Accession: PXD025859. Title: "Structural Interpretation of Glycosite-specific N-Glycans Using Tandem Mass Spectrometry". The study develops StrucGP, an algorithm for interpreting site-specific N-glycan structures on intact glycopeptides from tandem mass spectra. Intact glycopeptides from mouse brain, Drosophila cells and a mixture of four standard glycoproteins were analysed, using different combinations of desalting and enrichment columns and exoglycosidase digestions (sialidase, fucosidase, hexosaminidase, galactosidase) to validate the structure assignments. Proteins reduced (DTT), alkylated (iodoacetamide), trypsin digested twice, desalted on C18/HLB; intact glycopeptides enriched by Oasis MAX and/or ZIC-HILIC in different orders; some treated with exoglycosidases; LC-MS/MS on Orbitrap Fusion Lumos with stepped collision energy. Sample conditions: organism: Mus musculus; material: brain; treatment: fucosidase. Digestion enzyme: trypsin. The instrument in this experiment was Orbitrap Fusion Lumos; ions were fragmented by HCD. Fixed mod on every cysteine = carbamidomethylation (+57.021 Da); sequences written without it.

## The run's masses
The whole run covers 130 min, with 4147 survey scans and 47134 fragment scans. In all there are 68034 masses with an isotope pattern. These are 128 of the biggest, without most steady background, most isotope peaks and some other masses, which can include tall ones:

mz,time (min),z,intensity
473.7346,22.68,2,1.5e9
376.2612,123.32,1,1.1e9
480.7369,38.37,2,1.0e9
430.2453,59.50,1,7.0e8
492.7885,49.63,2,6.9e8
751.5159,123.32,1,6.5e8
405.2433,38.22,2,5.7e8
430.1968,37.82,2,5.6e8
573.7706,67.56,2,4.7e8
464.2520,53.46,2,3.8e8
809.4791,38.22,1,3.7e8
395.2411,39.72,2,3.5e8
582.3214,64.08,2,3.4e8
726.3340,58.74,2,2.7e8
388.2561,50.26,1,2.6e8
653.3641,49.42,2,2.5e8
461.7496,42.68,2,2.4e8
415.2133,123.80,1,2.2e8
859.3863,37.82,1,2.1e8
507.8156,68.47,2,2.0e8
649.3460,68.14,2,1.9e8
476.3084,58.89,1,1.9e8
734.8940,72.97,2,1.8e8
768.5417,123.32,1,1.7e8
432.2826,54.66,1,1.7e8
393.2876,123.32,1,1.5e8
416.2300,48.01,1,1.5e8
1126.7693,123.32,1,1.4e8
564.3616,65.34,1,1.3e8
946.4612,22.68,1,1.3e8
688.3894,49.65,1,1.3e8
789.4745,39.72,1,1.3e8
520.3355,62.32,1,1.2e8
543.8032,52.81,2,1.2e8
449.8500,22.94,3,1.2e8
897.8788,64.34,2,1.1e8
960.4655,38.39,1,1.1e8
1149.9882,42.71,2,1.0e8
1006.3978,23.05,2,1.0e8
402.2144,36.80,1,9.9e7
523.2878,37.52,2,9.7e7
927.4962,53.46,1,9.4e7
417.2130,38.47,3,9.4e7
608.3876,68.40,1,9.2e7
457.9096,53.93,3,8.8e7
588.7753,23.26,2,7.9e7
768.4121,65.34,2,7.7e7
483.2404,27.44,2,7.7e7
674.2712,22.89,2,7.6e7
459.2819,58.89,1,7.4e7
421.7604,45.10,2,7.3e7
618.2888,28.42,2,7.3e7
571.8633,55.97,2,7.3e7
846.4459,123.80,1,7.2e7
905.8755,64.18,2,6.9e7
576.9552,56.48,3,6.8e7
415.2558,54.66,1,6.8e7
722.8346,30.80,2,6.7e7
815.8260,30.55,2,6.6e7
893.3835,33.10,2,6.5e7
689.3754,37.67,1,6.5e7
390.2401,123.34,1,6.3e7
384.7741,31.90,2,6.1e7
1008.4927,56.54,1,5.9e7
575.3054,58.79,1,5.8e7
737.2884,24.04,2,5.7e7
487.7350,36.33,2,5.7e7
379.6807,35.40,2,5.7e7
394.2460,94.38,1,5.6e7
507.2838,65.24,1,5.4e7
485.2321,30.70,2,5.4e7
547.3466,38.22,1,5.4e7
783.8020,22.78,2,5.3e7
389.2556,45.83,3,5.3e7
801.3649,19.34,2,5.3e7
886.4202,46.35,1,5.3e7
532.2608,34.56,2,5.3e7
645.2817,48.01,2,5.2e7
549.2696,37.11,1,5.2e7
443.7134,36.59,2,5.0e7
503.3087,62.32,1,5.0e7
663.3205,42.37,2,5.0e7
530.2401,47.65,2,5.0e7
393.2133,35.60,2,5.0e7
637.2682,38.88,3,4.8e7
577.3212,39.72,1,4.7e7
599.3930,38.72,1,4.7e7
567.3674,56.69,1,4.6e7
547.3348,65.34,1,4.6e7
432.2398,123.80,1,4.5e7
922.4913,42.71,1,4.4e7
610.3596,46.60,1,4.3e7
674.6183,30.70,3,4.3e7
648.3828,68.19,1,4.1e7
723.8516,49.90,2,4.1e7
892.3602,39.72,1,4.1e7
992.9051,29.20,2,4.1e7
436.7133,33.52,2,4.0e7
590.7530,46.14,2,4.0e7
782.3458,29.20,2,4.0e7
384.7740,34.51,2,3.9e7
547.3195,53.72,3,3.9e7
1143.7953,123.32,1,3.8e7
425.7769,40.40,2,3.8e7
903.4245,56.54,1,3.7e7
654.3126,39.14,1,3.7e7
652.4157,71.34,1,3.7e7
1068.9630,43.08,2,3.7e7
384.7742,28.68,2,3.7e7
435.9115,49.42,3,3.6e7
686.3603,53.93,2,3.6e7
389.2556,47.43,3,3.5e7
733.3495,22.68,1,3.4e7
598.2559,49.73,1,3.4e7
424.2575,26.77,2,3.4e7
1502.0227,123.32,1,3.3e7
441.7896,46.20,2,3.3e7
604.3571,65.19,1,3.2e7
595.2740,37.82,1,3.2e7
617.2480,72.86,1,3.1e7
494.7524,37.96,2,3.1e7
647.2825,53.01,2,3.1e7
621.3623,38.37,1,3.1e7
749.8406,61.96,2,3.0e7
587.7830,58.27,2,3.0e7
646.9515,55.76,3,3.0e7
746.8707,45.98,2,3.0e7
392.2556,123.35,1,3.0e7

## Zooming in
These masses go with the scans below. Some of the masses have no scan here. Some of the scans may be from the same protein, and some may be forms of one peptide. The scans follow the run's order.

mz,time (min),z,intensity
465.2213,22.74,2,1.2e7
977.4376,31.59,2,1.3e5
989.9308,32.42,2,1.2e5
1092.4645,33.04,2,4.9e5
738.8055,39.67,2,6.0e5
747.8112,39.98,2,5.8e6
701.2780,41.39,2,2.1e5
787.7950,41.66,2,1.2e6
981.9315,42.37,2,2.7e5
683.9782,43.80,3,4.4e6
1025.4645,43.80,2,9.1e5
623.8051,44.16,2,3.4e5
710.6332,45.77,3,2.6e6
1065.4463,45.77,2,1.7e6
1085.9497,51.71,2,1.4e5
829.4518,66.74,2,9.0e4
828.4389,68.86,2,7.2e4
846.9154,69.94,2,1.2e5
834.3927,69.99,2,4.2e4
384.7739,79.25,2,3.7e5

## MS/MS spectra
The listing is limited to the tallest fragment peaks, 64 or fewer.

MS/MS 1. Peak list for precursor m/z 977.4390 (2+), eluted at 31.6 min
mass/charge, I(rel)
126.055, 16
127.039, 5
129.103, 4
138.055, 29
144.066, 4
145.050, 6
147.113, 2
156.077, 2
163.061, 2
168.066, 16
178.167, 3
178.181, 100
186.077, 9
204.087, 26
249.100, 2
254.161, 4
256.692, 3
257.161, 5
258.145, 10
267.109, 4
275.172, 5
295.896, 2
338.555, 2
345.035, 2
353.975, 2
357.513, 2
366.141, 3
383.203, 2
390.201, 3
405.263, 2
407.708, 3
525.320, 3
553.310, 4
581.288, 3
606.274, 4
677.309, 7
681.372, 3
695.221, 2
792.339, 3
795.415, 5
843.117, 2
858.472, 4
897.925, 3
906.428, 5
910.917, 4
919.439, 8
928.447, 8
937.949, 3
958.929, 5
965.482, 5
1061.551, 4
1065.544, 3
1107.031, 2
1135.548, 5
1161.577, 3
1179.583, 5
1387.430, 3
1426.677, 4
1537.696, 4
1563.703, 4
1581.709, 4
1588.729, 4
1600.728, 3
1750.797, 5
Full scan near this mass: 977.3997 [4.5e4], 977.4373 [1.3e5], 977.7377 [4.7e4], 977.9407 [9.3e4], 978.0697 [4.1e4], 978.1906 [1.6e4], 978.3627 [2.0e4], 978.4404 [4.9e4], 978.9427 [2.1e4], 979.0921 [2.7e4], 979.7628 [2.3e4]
Assignments: y1 +K (147.113), y2 +Q (275.172), y3 +D (390.201), y5 +SE (606.274), y6 +A (677.309), y7 +D (792.339), b2 +RP (254.161), b3 +E (383.203), b5 +AV (553.310), b6 +Q (681.372), b7 +N (795.415), y1-H2O (129.103), y2-H2O (257.161), y2-NH3 (258.145), b9-H3PO4 (965.482), b11-H3PO4 (1179.583), b15-H3PO4 (1581.709), parent-H3PO4^2+ (928.447)
Suggested sequence: RPEAVQNTS[+79.9663]VDASEDQK
How sure: moderate, 65%
Runners-up: RPEAVQNT[+79.9663]SVDASEDQK, very low, 30%
From: cGMP-dependent 3',5'-cyclic phosphodiesterase (Pde2a, Q922S4)

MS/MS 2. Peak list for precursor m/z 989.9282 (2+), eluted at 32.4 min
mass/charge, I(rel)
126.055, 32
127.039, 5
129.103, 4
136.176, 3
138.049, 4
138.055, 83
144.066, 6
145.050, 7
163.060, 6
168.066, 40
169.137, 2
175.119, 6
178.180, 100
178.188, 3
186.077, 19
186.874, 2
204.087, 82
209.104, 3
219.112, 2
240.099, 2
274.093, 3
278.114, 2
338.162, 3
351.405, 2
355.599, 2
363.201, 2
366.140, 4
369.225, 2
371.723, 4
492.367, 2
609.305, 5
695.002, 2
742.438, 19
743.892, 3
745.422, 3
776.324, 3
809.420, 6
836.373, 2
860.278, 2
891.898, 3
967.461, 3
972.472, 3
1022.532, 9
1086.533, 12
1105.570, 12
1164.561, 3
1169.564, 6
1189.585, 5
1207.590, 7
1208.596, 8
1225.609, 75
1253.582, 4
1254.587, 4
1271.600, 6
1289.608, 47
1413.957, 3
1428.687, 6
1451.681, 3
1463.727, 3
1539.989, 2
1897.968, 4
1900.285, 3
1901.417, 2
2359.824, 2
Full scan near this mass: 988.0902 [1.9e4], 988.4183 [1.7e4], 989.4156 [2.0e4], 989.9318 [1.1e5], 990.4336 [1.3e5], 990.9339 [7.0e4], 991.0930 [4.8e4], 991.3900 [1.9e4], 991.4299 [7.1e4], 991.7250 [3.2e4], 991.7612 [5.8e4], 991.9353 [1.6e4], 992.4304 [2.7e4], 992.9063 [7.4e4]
Assignments: y1 +R (175.119), y3 +ST (363.201), y5 +VM[+15.9949] (609.305), y7 +TV (809.420), b2 +NY (278.114), y7-CH4SO (745.422), HexNAc fragment (138.055), HexNAc fragment (144.066), HexNAc-2H2O (168.066), HexNAc-H2O (186.077), HexNAc (204.087), HexHexNAc (366.140), Y0 (1086.533), Y1 (1289.608)
Suggested sequence: N[+892.3172]YTVVM[+15.9949]STR
How sure: high, 90%
From: Mammalian ependymin-related protein 1 (Epdr1, Q99M71)

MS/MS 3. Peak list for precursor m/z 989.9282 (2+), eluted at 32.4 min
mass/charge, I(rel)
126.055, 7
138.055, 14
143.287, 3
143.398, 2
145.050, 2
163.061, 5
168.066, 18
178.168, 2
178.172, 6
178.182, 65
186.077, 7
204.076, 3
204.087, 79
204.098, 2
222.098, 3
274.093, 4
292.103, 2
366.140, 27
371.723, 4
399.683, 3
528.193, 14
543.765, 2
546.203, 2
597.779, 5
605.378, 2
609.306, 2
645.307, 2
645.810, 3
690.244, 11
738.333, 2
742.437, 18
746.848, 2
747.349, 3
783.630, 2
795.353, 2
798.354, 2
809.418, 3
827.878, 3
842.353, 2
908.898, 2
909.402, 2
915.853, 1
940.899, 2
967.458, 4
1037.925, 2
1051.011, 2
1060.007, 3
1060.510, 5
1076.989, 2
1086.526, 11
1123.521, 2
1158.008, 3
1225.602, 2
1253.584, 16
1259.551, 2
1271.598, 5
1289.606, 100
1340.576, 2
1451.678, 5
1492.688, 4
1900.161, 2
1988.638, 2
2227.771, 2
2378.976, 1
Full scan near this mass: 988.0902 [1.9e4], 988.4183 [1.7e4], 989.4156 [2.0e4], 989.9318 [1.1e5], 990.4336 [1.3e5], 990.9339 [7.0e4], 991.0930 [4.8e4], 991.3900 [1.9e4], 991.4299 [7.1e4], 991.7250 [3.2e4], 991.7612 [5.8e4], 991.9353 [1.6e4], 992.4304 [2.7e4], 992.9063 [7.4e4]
Assignments: y5 (609.306), y7 +TV (809.418), HexNAc fragment (138.055), HexNAc-2H2O (168.066), HexNAc-H2O (186.077), HexNAc (204.087), HexHexNAc (366.140), Hex2HexNAc (528.193), Y0^2+ (543.765), Y1^2+ (645.307), Y2^2+ (746.848), Y3^2+ (827.878), Y4^2+ (908.898), Y0 (1086.526), Y1 (1289.606), Y2 (1492.688), Y1^2+ isotope (645.810), Y2^2+ isotope (747.349), Y4^2+ isotope (909.402)
Suggested sequence: NYTVVM[+15.9949]STR carrying about 892 Da of N-glycan of unsettled composition
How sure: high, 90%
From: Mammalian ependymin-related protein 1 (Epdr1, Q99M71)

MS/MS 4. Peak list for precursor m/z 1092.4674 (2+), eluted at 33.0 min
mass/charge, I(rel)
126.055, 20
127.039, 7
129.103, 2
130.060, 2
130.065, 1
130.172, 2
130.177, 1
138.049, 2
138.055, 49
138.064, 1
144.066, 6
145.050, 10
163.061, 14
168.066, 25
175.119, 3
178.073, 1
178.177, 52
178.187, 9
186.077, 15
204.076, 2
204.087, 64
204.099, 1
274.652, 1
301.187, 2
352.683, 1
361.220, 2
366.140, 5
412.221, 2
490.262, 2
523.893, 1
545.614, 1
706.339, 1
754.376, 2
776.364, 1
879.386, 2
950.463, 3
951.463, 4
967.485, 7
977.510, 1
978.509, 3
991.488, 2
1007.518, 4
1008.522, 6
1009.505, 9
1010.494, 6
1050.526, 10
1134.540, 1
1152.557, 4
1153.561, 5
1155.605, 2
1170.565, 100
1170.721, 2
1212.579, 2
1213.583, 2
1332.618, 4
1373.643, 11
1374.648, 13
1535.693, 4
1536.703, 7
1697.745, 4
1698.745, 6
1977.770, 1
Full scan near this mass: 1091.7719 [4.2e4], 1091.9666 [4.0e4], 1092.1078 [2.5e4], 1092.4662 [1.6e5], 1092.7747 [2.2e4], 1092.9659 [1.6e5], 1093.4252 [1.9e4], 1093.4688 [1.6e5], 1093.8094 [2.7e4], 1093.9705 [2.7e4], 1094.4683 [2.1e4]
Assignments: y1 +R (175.119), y3 +VS (361.220), y4 +E (490.262), y6 +YT (754.376), b6 (706.339), HexNAc fragment (138.055), HexNAc fragment (144.066), HexNAc-2H2O (168.066), HexNAc-H2O (186.077), HexNAc (204.087), HexHexNAc (366.140), Y0 (967.485), Y1 (1170.565), Y2 (1373.643), Y3 (1535.693), Y4 (1697.745), Y2 isotope (1374.648), Y3 isotope (1536.703), Y4 isotope (1698.745)
Suggested sequence: VNYTEVSR, glycosylated (about 1216 Da of glycan, composition uncertain)
How sure: high, 90%
From: Alpha-N-acetylgalactosaminidase (Naga, Q9QWR8)

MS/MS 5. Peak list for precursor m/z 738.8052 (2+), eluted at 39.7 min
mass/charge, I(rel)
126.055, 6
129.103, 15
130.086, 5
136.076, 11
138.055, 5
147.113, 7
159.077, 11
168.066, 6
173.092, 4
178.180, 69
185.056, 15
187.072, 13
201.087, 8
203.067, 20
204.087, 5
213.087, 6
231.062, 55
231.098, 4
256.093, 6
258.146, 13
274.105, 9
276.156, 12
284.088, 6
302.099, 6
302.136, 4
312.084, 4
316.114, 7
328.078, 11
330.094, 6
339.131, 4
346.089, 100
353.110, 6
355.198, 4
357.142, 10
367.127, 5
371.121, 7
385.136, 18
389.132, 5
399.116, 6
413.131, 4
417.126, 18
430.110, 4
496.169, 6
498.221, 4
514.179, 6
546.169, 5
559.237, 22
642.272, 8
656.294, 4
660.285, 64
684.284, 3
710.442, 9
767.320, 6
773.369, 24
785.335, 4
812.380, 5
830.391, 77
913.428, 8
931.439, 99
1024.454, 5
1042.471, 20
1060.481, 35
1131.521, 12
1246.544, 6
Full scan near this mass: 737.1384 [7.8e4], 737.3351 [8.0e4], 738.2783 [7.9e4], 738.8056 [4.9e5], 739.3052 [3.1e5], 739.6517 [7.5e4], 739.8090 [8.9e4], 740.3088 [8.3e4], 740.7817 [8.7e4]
Assignments: y1 +K (147.113), y2 +E (276.156), y5 +D[-18.0106]GE (559.237), y6 +T (660.285), y7 +L (773.369), y8 +G (830.391), y9 +T (931.439), y10 +E (1060.481), y11 +A (1131.521), y12 +D (1246.544), b2 +DD (231.062), b3 +D (346.089), b4 +A (417.126), b5 +E (546.169), y1-H2O (129.103), y1-NH3 (130.086), y2-H2O (258.146), y6-H2O (642.272), y8-H2O (812.380), y9-H2O (913.428), y10-H2O (1042.471), b3-H2O (328.078), b4-H2O (399.116), a2 (203.067), a4 (389.132), internal-TG (159.077), internal-AE-CO (173.092), internal-DA (187.072), internal-AE (201.087), internal-ET-H2O (213.087), internal-ET (231.098), internal-TD[-18.0106]G (256.093), internal-D[-18.0106]GE (284.088), internal-DDA (302.099), internal-AET (302.136), internal-DAE (316.114), internal-TD[-18.0106]GE (385.136), internal-D[-18.0106]GEE (413.131)
Suggested sequence: DDDAETGLTD[-18.0106]GEEK
How sure: moderate, 75%
Runners-up: DDDAETGLTDGE[-18.0106]EK, very low, 15%
From: Synaptotagmin-1 (Syt1, P46096)

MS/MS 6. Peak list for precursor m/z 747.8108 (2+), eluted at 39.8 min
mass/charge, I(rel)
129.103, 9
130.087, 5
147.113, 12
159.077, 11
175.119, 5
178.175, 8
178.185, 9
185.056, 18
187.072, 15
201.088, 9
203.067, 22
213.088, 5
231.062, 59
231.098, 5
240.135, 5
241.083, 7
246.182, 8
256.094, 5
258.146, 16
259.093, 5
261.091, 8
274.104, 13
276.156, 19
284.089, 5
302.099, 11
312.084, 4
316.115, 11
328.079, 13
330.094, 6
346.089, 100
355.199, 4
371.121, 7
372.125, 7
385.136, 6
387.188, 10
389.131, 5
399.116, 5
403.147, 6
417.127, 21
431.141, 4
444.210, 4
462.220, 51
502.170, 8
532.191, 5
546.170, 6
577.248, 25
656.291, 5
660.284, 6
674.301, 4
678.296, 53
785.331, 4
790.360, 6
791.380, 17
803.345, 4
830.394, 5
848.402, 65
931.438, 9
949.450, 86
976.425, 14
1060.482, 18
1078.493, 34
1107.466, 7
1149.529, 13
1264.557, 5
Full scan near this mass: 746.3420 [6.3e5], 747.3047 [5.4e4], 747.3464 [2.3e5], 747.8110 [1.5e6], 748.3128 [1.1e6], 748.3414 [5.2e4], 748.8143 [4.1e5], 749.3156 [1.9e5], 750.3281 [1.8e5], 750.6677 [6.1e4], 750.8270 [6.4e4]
Assignments: y1 +K (147.113), y2 +E (276.156), y4 +GE (462.220), y5 +D (577.248), y6 +T (678.296), y7 +L (791.380), y8 +G (848.402), y9 +T (949.450), y10 +E (1078.493), y11 +A (1149.529), y12 +D (1264.557), b2 +DD (231.062), b3 +D (346.089), b4 +A (417.127), b5 +E (546.170), y1-H2O (129.103), y1-NH3 (130.087), y2-H2O (258.146), y3-H2O (387.188), y4-H2O (444.210), y6-H2O (660.284), y8-H2O (830.394), y9-H2O (931.438), y10-H2O (1060.482), b3-H2O (328.079), b4-H2O (399.116), a2 (203.067), a4 (389.131), internal-TG (159.077), internal-DA (187.072), internal-AE (201.088), internal-ET-H2O (213.088), internal-ET (231.098), internal-EE-H2O (241.083), internal-TDG-H2O (256.094), internal-EE (259.093), internal-TDG (274.104), internal-DDA (302.099), internal-DAE (316.115), internal-TDGE (403.147), internal-DDAE (431.141)
Suggested sequence: DDDAETGLTDGEEK
How sure: very high, 99%
From: Synaptotagmin-1 (Syt1, P46096)

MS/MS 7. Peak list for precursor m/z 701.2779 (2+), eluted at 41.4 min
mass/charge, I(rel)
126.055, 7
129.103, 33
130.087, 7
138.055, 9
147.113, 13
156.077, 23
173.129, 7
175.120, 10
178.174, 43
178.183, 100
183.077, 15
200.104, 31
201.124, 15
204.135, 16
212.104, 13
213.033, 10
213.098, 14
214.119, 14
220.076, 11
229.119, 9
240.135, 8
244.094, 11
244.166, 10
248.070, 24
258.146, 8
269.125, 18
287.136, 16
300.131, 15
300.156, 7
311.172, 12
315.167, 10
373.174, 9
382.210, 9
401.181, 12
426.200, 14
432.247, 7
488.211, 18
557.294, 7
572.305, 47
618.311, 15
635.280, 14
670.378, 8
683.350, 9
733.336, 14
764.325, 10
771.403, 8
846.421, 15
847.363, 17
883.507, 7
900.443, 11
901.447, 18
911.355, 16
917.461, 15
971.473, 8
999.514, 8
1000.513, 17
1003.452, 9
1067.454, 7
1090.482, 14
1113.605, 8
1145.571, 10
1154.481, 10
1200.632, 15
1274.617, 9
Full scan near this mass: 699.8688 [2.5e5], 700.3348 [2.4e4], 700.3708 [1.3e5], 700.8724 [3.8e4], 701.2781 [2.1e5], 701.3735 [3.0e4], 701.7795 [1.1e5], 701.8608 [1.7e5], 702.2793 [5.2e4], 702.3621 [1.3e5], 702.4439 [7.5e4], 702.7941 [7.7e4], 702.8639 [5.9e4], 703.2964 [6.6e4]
Assignments: y1 +H (156.077), y2 +G (213.098), y3 +S (300.131), y4 +T (401.181), y5 +S (488.211), y6 +F (635.280), y7 +E (764.325), y8 +M[+15.9949] (911.355), y10 +GV (1067.454), y11 +S (1154.481), b2 +SC (248.070), y8-CH4SO (847.363), y10-CH4SO (1003.452), y11-CH4SO (1090.482), a2 (220.076)
Suggested sequence: SCSGVM[+15.9949]EFSTSGH
How sure: very high, 99%
From: Non-selective voltage-gated ion channel VDAC3 (Vdac3, Q5EBQ0)

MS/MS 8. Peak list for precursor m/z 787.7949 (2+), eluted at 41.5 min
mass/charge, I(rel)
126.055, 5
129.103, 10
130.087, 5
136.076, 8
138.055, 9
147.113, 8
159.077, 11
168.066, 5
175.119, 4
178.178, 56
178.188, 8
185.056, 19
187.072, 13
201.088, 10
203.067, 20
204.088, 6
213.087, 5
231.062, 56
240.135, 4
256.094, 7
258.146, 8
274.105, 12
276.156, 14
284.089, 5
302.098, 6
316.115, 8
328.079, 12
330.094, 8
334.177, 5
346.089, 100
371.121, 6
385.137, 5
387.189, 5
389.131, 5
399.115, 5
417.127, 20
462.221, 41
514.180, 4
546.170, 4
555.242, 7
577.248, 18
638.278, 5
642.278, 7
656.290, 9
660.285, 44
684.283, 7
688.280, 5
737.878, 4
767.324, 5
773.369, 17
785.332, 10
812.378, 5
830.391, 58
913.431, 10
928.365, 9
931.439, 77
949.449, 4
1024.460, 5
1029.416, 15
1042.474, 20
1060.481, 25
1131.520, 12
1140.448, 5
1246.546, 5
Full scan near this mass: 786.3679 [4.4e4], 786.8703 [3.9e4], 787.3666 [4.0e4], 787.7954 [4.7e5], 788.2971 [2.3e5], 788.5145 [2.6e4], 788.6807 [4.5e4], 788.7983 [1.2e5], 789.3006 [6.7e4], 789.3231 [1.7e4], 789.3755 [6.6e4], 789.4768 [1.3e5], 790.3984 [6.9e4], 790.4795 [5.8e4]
Relative to scan 6, the neutral mass is about 79.97 Da heavier. Shared peaks include that scan's b2, b3, b4, b5, y1, y2, y4 and y5. Shifted by that mass: scan 6's y8 to 928.365, y9 to 1029.416.
Assignments: y1 +K (147.113), y2 +E (276.156), y4 +GE (462.221), y5 +D (577.248), y8 +GLT[+79.9663] (928.365), y9 +T (1029.416), b2 +DD (231.062), b3 +D (346.089), b4 +A (417.127), b5 +E (546.170), y1-H2O (129.103), y1-NH3 (130.087), y2-H2O (258.146), y3-H2O (387.189), y6-H3PO4 (660.285), y7-H3PO4 (773.369), y8-H3PO4 (830.391), y9-H3PO4 (931.439), y10-H3PO4 (1060.481), y10-H2O (1140.448), y11-H3PO4 (1131.520), y12-H3PO4 (1246.546), b3-H2O (328.079), b4-H2O (399.115), a2 (203.067), a4 (389.131), internal-TG (159.077), internal-DA (187.072), internal-AE (201.088), internal-DDA (302.098), internal-DAE (316.115)
Suggested sequence: DDDAETGLT[+79.9663]DGEEK
How sure: very high, 99%
From: Synaptotagmin-1 (Syt1, P46096)

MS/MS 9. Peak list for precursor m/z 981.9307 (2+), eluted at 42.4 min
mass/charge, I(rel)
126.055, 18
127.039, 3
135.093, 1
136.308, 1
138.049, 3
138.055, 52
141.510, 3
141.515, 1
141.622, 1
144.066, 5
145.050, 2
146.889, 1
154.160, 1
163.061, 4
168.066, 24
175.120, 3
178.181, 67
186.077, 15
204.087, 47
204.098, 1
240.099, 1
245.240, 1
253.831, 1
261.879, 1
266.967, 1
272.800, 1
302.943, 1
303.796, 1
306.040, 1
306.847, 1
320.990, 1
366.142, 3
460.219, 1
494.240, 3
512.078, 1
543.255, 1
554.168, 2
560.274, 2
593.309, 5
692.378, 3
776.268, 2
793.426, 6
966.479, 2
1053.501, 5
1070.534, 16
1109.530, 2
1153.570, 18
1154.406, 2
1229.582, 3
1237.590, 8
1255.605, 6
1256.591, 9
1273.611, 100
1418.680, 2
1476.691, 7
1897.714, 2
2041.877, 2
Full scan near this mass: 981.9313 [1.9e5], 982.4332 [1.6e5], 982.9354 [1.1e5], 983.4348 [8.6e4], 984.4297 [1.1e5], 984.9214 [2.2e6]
Assignments: y1 +R (175.120), y4 +MST (494.240), y5 +V (593.309), y6 +V (692.378), y7 +T (793.426), b4-H2O (460.219), b5-NH3 (560.274), HexNAc fragment (138.055), HexNAc fragment (144.066), HexNAc-2H2O (168.066), HexNAc-H2O (186.077), HexNAc (204.087), HexHexNAc (366.142), Y0 (1070.534), Y1 (1273.611), Y2 (1476.691)
Suggested sequence: N[+892.3172]YTVVMSTR
How sure: high, 90%
From: Mammalian ependymin-related protein 1 (Epdr1, Q99M71)

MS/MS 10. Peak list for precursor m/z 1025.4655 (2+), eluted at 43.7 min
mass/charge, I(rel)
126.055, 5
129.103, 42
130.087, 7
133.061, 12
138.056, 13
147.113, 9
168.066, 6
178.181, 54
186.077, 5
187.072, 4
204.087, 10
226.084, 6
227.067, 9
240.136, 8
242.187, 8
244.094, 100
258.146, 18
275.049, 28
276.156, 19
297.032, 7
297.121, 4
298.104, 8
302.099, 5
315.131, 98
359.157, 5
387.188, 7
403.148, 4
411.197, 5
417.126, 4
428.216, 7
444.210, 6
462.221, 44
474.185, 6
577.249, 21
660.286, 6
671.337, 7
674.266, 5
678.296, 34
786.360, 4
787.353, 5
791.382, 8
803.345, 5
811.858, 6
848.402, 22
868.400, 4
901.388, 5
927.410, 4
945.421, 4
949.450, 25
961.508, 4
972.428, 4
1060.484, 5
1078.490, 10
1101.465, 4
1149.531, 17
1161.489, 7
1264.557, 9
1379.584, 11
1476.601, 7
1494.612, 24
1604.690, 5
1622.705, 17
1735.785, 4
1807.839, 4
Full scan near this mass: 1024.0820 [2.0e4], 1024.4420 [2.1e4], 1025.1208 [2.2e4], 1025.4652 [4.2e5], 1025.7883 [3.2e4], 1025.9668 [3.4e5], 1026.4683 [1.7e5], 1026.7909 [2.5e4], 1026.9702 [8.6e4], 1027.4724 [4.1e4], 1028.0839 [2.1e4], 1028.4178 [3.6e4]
Relative to scan 6, the neutral mass is about 555.31 Da heavier. Recurring here: that scan's y5, y6, y7, y8, y9, y10, y11 and y12. Shifted by that mass: that scan's b2 to 786.360 (b7 here), b3 to 901.388 (b8 here), b4 to 972.428 (b9 here), b5 to 1101.465 (b10 here).
Assignments: y1 +K (147.113), y2 +E (276.156), y4 +GE (462.221), y5 +D (577.249), y6 +T (678.296), y7 +L (791.382), y8 +G (848.402), y9 +T (949.450), y10 +E (1078.490), y11 +A (1149.531), y12 +D (1264.557), y13 +D (1379.584), y14 +D (1494.612), y15 +K (1622.705), y15^2+ (811.858), y16 +L (1735.785), y16^2+ (868.400), b2 +DQ (244.094), b3 +A (315.131), b4 +L (428.216), b6 +KD (671.337), b7 +D (786.360), b8 +D (901.388), b9 +A (972.428), b10 +E (1101.465), y1-H2O (129.103), y1-NH3 (130.087), y2-H2O (258.146), y3-H2O (387.188), y4-H2O (444.210), y6-H2O (660.286), y10-H2O (1060.484), y14-H2O (1476.601), y15-H2O (1604.690), y15-NH3^2+ (803.345), b2-H2O (226.084), b2-NH3 (227.067), b3-H2O (297.121), b3-NH3 (298.104), internal-DA (187.072), internal-LK (242.187), internal-DDA (302.099), internal-KDD (359.157), internal-TDGE (403.148), internal-DDDA (417.126), internal-KDDD (474.185)
Suggested sequence: DQALKDDDAETGLTDGEEK
How sure: very high, 99%
From: Synaptotagmin-1 (Syt1, P46096)

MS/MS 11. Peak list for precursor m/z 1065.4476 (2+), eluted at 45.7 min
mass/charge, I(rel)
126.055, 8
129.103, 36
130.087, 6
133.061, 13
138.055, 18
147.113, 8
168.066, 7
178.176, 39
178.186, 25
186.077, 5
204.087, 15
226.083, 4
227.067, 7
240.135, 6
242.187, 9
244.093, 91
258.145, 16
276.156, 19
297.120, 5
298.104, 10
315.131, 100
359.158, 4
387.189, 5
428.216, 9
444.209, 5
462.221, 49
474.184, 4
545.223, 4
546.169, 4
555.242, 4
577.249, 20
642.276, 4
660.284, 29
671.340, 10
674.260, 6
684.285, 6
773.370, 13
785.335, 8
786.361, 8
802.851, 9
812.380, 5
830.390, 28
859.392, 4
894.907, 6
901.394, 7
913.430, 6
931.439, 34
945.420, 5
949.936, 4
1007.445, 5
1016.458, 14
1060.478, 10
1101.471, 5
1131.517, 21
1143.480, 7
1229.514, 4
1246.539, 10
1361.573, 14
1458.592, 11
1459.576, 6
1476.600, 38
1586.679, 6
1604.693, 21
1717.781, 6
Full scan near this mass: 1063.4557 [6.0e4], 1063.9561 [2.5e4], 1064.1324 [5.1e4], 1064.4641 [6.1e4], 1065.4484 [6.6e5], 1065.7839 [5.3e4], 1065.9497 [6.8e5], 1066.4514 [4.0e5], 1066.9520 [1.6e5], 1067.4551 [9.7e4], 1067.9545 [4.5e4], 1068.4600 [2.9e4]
Compared with scan 10, this peptide measures about 79.96 Da heavier. The peaks in common include scan 10's b6, b7, b8, b10, y1, y2, y4 and y5.
Assignments: y1 +K (147.113), y2 +E (276.156), y4 +GE (462.221), y5 +D (577.249), b2 +DQ (244.093), b3 +A (315.131), b4 +L (428.216), b6 +KD (671.340), b7 +D (786.361), b8 +D (901.394), b10 +AE (1101.471), y1-H2O (129.103), y1-NH3 (130.087), y2-H2O (258.145), y3-H2O (387.189), y4-H2O (444.209), y6-H3PO4 (660.284), y7-H3PO4 (773.370), y8-H3PO4 (830.390), y9-H3PO4 (931.439), y10-H3PO4 (1060.478), y11-H3PO4 (1131.517), y12-H3PO4 (1246.539), y13-H3PO4 (1361.573), y14-H3PO4 (1476.600), y15-H3PO4 (1604.693), y15-H3PO4^2+ (802.851), y16-H3PO4 (1717.781), y16-H3PO4^2+ (859.392), y17-H3PO4^2+ (894.907), b2-H2O (226.083), b2-NH3 (227.067), b3-H2O (297.120), b3-NH3 (298.104), parent-H3PO4^2+ (1016.458), internal-LK (242.187), internal-KDD (359.158), internal-KDDD (474.184)
Suggested sequence: DQALKDDDAETGLT[+79.9663]DGEEK
How sure: high, 95%
From: Synaptotagmin-1 (Syt1, P46096)

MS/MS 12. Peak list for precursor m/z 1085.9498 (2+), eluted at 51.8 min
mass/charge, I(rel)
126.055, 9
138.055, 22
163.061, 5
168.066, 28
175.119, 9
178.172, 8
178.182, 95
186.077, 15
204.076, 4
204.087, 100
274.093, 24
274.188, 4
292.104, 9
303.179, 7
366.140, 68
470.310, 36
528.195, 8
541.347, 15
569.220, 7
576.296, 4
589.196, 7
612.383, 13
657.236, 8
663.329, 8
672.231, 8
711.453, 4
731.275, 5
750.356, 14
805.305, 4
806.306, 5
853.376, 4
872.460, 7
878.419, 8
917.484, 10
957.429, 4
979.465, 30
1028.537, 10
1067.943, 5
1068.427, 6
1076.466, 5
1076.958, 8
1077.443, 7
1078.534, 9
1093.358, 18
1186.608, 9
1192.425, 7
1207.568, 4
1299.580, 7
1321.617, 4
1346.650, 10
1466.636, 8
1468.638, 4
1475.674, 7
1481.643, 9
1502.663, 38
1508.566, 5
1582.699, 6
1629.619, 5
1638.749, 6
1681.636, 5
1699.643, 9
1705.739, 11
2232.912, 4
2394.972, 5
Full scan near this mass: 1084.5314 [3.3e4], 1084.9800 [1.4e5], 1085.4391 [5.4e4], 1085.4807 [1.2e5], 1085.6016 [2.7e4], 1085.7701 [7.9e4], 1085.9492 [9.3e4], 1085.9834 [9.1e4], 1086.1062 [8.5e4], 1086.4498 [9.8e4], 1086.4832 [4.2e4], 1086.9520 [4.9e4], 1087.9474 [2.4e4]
Assignments: y1 +R (175.119), y2 +Q (303.179), y4 +CI (576.296), y5 +S (663.329), y6 +S (750.356), y7 +Q (878.419), y8 +T (979.465), y9 +V (1078.534), y10 +E (1207.568), y11 +N (1321.617), y12 +C (1481.643), y13 +T (1582.699), b5 (589.196), b9 (1093.358), b10 +V (1192.425), b13 +TQS (1508.566), b6-H2O (672.231), parent-NH3^2+ (1077.443)
Suggested sequence: CESQ[-17.0265]TTCNEVTQSSCIQR
How sure: moderate, 70%
From: Isoform 6 of Ankyrin-2 (Ank2, Q8C8R3-6), if the peptide is right

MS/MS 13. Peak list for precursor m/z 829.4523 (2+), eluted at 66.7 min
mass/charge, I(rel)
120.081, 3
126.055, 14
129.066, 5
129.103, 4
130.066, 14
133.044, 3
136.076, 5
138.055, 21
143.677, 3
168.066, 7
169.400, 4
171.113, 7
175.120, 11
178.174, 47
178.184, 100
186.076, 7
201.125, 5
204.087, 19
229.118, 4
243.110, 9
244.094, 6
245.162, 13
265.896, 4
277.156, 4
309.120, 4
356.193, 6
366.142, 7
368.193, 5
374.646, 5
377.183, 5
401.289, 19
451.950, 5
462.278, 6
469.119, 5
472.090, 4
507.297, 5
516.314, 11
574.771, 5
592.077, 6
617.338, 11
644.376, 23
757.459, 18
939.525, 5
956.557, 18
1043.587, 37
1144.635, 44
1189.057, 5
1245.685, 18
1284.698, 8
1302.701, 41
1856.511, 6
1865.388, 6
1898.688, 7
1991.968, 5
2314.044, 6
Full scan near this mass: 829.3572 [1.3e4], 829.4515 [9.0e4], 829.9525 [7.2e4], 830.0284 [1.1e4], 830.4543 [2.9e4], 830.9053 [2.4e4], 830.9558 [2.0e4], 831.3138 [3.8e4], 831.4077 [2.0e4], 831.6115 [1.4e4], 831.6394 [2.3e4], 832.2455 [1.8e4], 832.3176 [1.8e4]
Assignments: y1 +R (175.120), y3 +II (401.289), y4 +D (516.314), y5 +Q (644.376), y6 +I (757.459), y8 +QA (956.557), y9 +S (1043.587), y10 +T (1144.635), y11 +T (1245.685), y12 +G (1302.701), b2 +IG (171.113), b4 +GQ (356.193), y8-NH3 (939.525), y12-H2O (1284.698), internal-GGQ (243.110)
Suggested sequence: IGGQGTTSQAIQDIIR
How sure: very high, 99%
From: Isocitrate dehydrogenase [NAD] subunit gamma 1, mitochondrial (Idh3g, P70404)

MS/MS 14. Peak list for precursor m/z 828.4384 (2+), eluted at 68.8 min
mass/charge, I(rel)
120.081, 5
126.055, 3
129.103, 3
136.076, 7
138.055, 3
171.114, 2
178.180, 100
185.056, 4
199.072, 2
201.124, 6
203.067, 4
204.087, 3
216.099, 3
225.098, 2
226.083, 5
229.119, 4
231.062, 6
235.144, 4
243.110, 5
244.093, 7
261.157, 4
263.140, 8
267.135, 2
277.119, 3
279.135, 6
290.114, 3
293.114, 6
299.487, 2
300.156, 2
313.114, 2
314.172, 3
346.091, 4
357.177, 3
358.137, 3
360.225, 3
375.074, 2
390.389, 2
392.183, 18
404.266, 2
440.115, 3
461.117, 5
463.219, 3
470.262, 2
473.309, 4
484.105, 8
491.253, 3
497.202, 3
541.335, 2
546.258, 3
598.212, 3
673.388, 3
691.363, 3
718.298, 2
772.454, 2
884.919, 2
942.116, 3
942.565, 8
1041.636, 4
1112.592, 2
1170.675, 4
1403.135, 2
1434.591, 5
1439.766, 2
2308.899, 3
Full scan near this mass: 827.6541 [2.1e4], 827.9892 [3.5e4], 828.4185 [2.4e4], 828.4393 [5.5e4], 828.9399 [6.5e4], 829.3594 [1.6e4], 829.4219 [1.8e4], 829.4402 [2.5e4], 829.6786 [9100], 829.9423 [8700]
Assignments: y2 +NK (261.157), y3 +V (360.225), y4 +L (473.309), y6 +AE (673.388), y7 +V (772.454), y9 +IG (942.565), y10 +V (1041.636), y11 +E (1170.675), b2 +NE (244.093), b3 +N (358.137), y1-H2O (129.103), b2-H2O (226.083), b5-NH3 (598.212), a2 (216.099)
Suggested sequence: NENQEVIGVAELVNK
How sure: very high, 99%
From: cGMP-dependent 3',5'-cyclic phosphodiesterase (Pde2a, Q922S4)

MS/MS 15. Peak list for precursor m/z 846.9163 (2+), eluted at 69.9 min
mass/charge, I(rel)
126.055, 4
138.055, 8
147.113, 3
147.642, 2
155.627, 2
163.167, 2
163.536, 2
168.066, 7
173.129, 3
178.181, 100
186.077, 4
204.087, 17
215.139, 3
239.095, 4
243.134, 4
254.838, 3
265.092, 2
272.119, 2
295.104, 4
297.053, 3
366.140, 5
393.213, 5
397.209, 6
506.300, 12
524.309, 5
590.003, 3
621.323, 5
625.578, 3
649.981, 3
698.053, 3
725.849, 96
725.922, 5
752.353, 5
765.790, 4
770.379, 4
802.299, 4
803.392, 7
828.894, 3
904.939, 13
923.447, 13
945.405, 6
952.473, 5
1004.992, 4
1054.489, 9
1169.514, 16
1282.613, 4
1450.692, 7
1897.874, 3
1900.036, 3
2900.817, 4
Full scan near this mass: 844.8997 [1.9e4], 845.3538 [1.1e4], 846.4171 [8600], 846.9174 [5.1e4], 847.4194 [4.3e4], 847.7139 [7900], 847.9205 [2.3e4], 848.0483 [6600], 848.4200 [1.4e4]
Assignments: y1 +K (147.113), y4 +PYV (506.300), y5 +D (621.323), y9 (923.447), y10 +M (1054.489), y11 +D (1169.514), y12 +L (1282.613), y14 +PA (1450.692), y14^2+ (725.849), b2 +EL (243.134), b5 +PAL (524.309), b7 +DM (770.379), b4-H2O (393.213), a2 (215.139), internal-PALD (397.209)
Suggested sequence: ELPALDMGGTSDPYVK
How sure: very high, 99%
From: Synaptotagmin-1 (Syt1, P46096) (or a close relative)

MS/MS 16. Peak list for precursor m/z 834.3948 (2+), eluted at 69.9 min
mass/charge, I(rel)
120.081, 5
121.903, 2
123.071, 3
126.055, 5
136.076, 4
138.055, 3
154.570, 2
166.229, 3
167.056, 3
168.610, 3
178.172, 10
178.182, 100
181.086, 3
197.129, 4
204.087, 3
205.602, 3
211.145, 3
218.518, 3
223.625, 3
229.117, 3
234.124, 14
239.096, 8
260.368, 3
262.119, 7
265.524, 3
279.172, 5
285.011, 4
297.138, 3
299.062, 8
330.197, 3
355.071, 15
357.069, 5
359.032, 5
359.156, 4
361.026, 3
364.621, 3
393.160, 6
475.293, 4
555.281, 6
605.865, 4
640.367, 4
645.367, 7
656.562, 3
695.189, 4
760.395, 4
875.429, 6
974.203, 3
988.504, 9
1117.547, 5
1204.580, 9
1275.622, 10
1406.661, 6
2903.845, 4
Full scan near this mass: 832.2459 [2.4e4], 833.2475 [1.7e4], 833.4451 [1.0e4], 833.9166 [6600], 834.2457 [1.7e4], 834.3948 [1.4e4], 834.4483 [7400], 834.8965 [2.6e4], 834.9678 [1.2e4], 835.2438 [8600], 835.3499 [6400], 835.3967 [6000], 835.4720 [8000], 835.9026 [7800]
Assignments: y6 (645.367), y7 +D (760.395), y8 +D (875.429), y9 +L (988.504), y10 +E (1117.547), y11 +S (1204.580), y12 +A (1275.622), y13 +M (1406.661), b2 +NF (262.119), b3 +M (393.160), a2 (234.124), imm. F (120.081)
Suggested sequence: NFMASELDDNVGLSR
How sure: very high, 99%
From: Adhesion G protein-coupled receptor B3 (Adgrb3, Q80ZF8)

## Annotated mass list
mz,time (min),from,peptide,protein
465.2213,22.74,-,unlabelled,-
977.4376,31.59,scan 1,RPEAVQNTS[+79.9663]VDASEDQK (site uncertain),Pde2a
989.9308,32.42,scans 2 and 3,N[+892.3172]YTVVM[+15.9949]STR,Epdr1
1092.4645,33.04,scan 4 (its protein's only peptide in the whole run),"VNYTEVSR, glycosylated (about 1216 Da of glycan, composition uncertain)",Naga (rests on one peptide)
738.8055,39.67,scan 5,DDDAETGLTD[-18.0106]GEEK (site uncertain),Syt1
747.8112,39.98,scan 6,DDDAETGLTDGEEK,Syt1
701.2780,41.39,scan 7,SCSGVM[+15.9949]EFSTSGH,Vdac3
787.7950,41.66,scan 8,DDDAETGLT[+79.9663]DGEEK,Syt1
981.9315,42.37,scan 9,N[+892.3172]YTVVMSTR,Epdr1
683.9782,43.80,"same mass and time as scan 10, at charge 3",DQALKDDDAETGLTDGEEK,Syt1
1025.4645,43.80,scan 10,DQALKDDDAETGLTDGEEK,Syt1
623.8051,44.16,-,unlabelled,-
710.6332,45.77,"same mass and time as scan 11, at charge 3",DQALKDDDAETGLT[+79.9663]DGEEK,Syt1
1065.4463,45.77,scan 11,DQALKDDDAETGLT[+79.9663]DGEEK,Syt1
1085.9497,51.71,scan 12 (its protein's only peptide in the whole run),CESQ[-17.0265]TTCNEVTQSSCIQR (uncertain),"Ank2, if the peptide is right (rests on one peptide)"
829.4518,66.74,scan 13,IGGQGTTSQAIQDIIR,Idh3g
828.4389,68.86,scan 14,NENQEVIGVAELVNK,Pde2a
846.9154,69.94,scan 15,ELPALDMGGTSDPYVK,Syt1 (or a close relative)
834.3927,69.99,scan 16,NFMASELDDNVGLSR,Adgrb3
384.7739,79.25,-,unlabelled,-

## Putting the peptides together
- Scans 1 and 14: 2 peptides of cGMP-dependent 3',5'-cyclic phosphodiesterase (Pde2a, Q922S4). These scans cover residues 196-212 and 508-522 of its 939 residues.
- Scans 5, 6, 8, 10, 11 and 15: 3 peptides of Synaptotagmin-1 (Syt1, P46096). These scans cover residues 115-133 and 167-182 of its 421 residues. 1 of the peptides could also come from a close relative.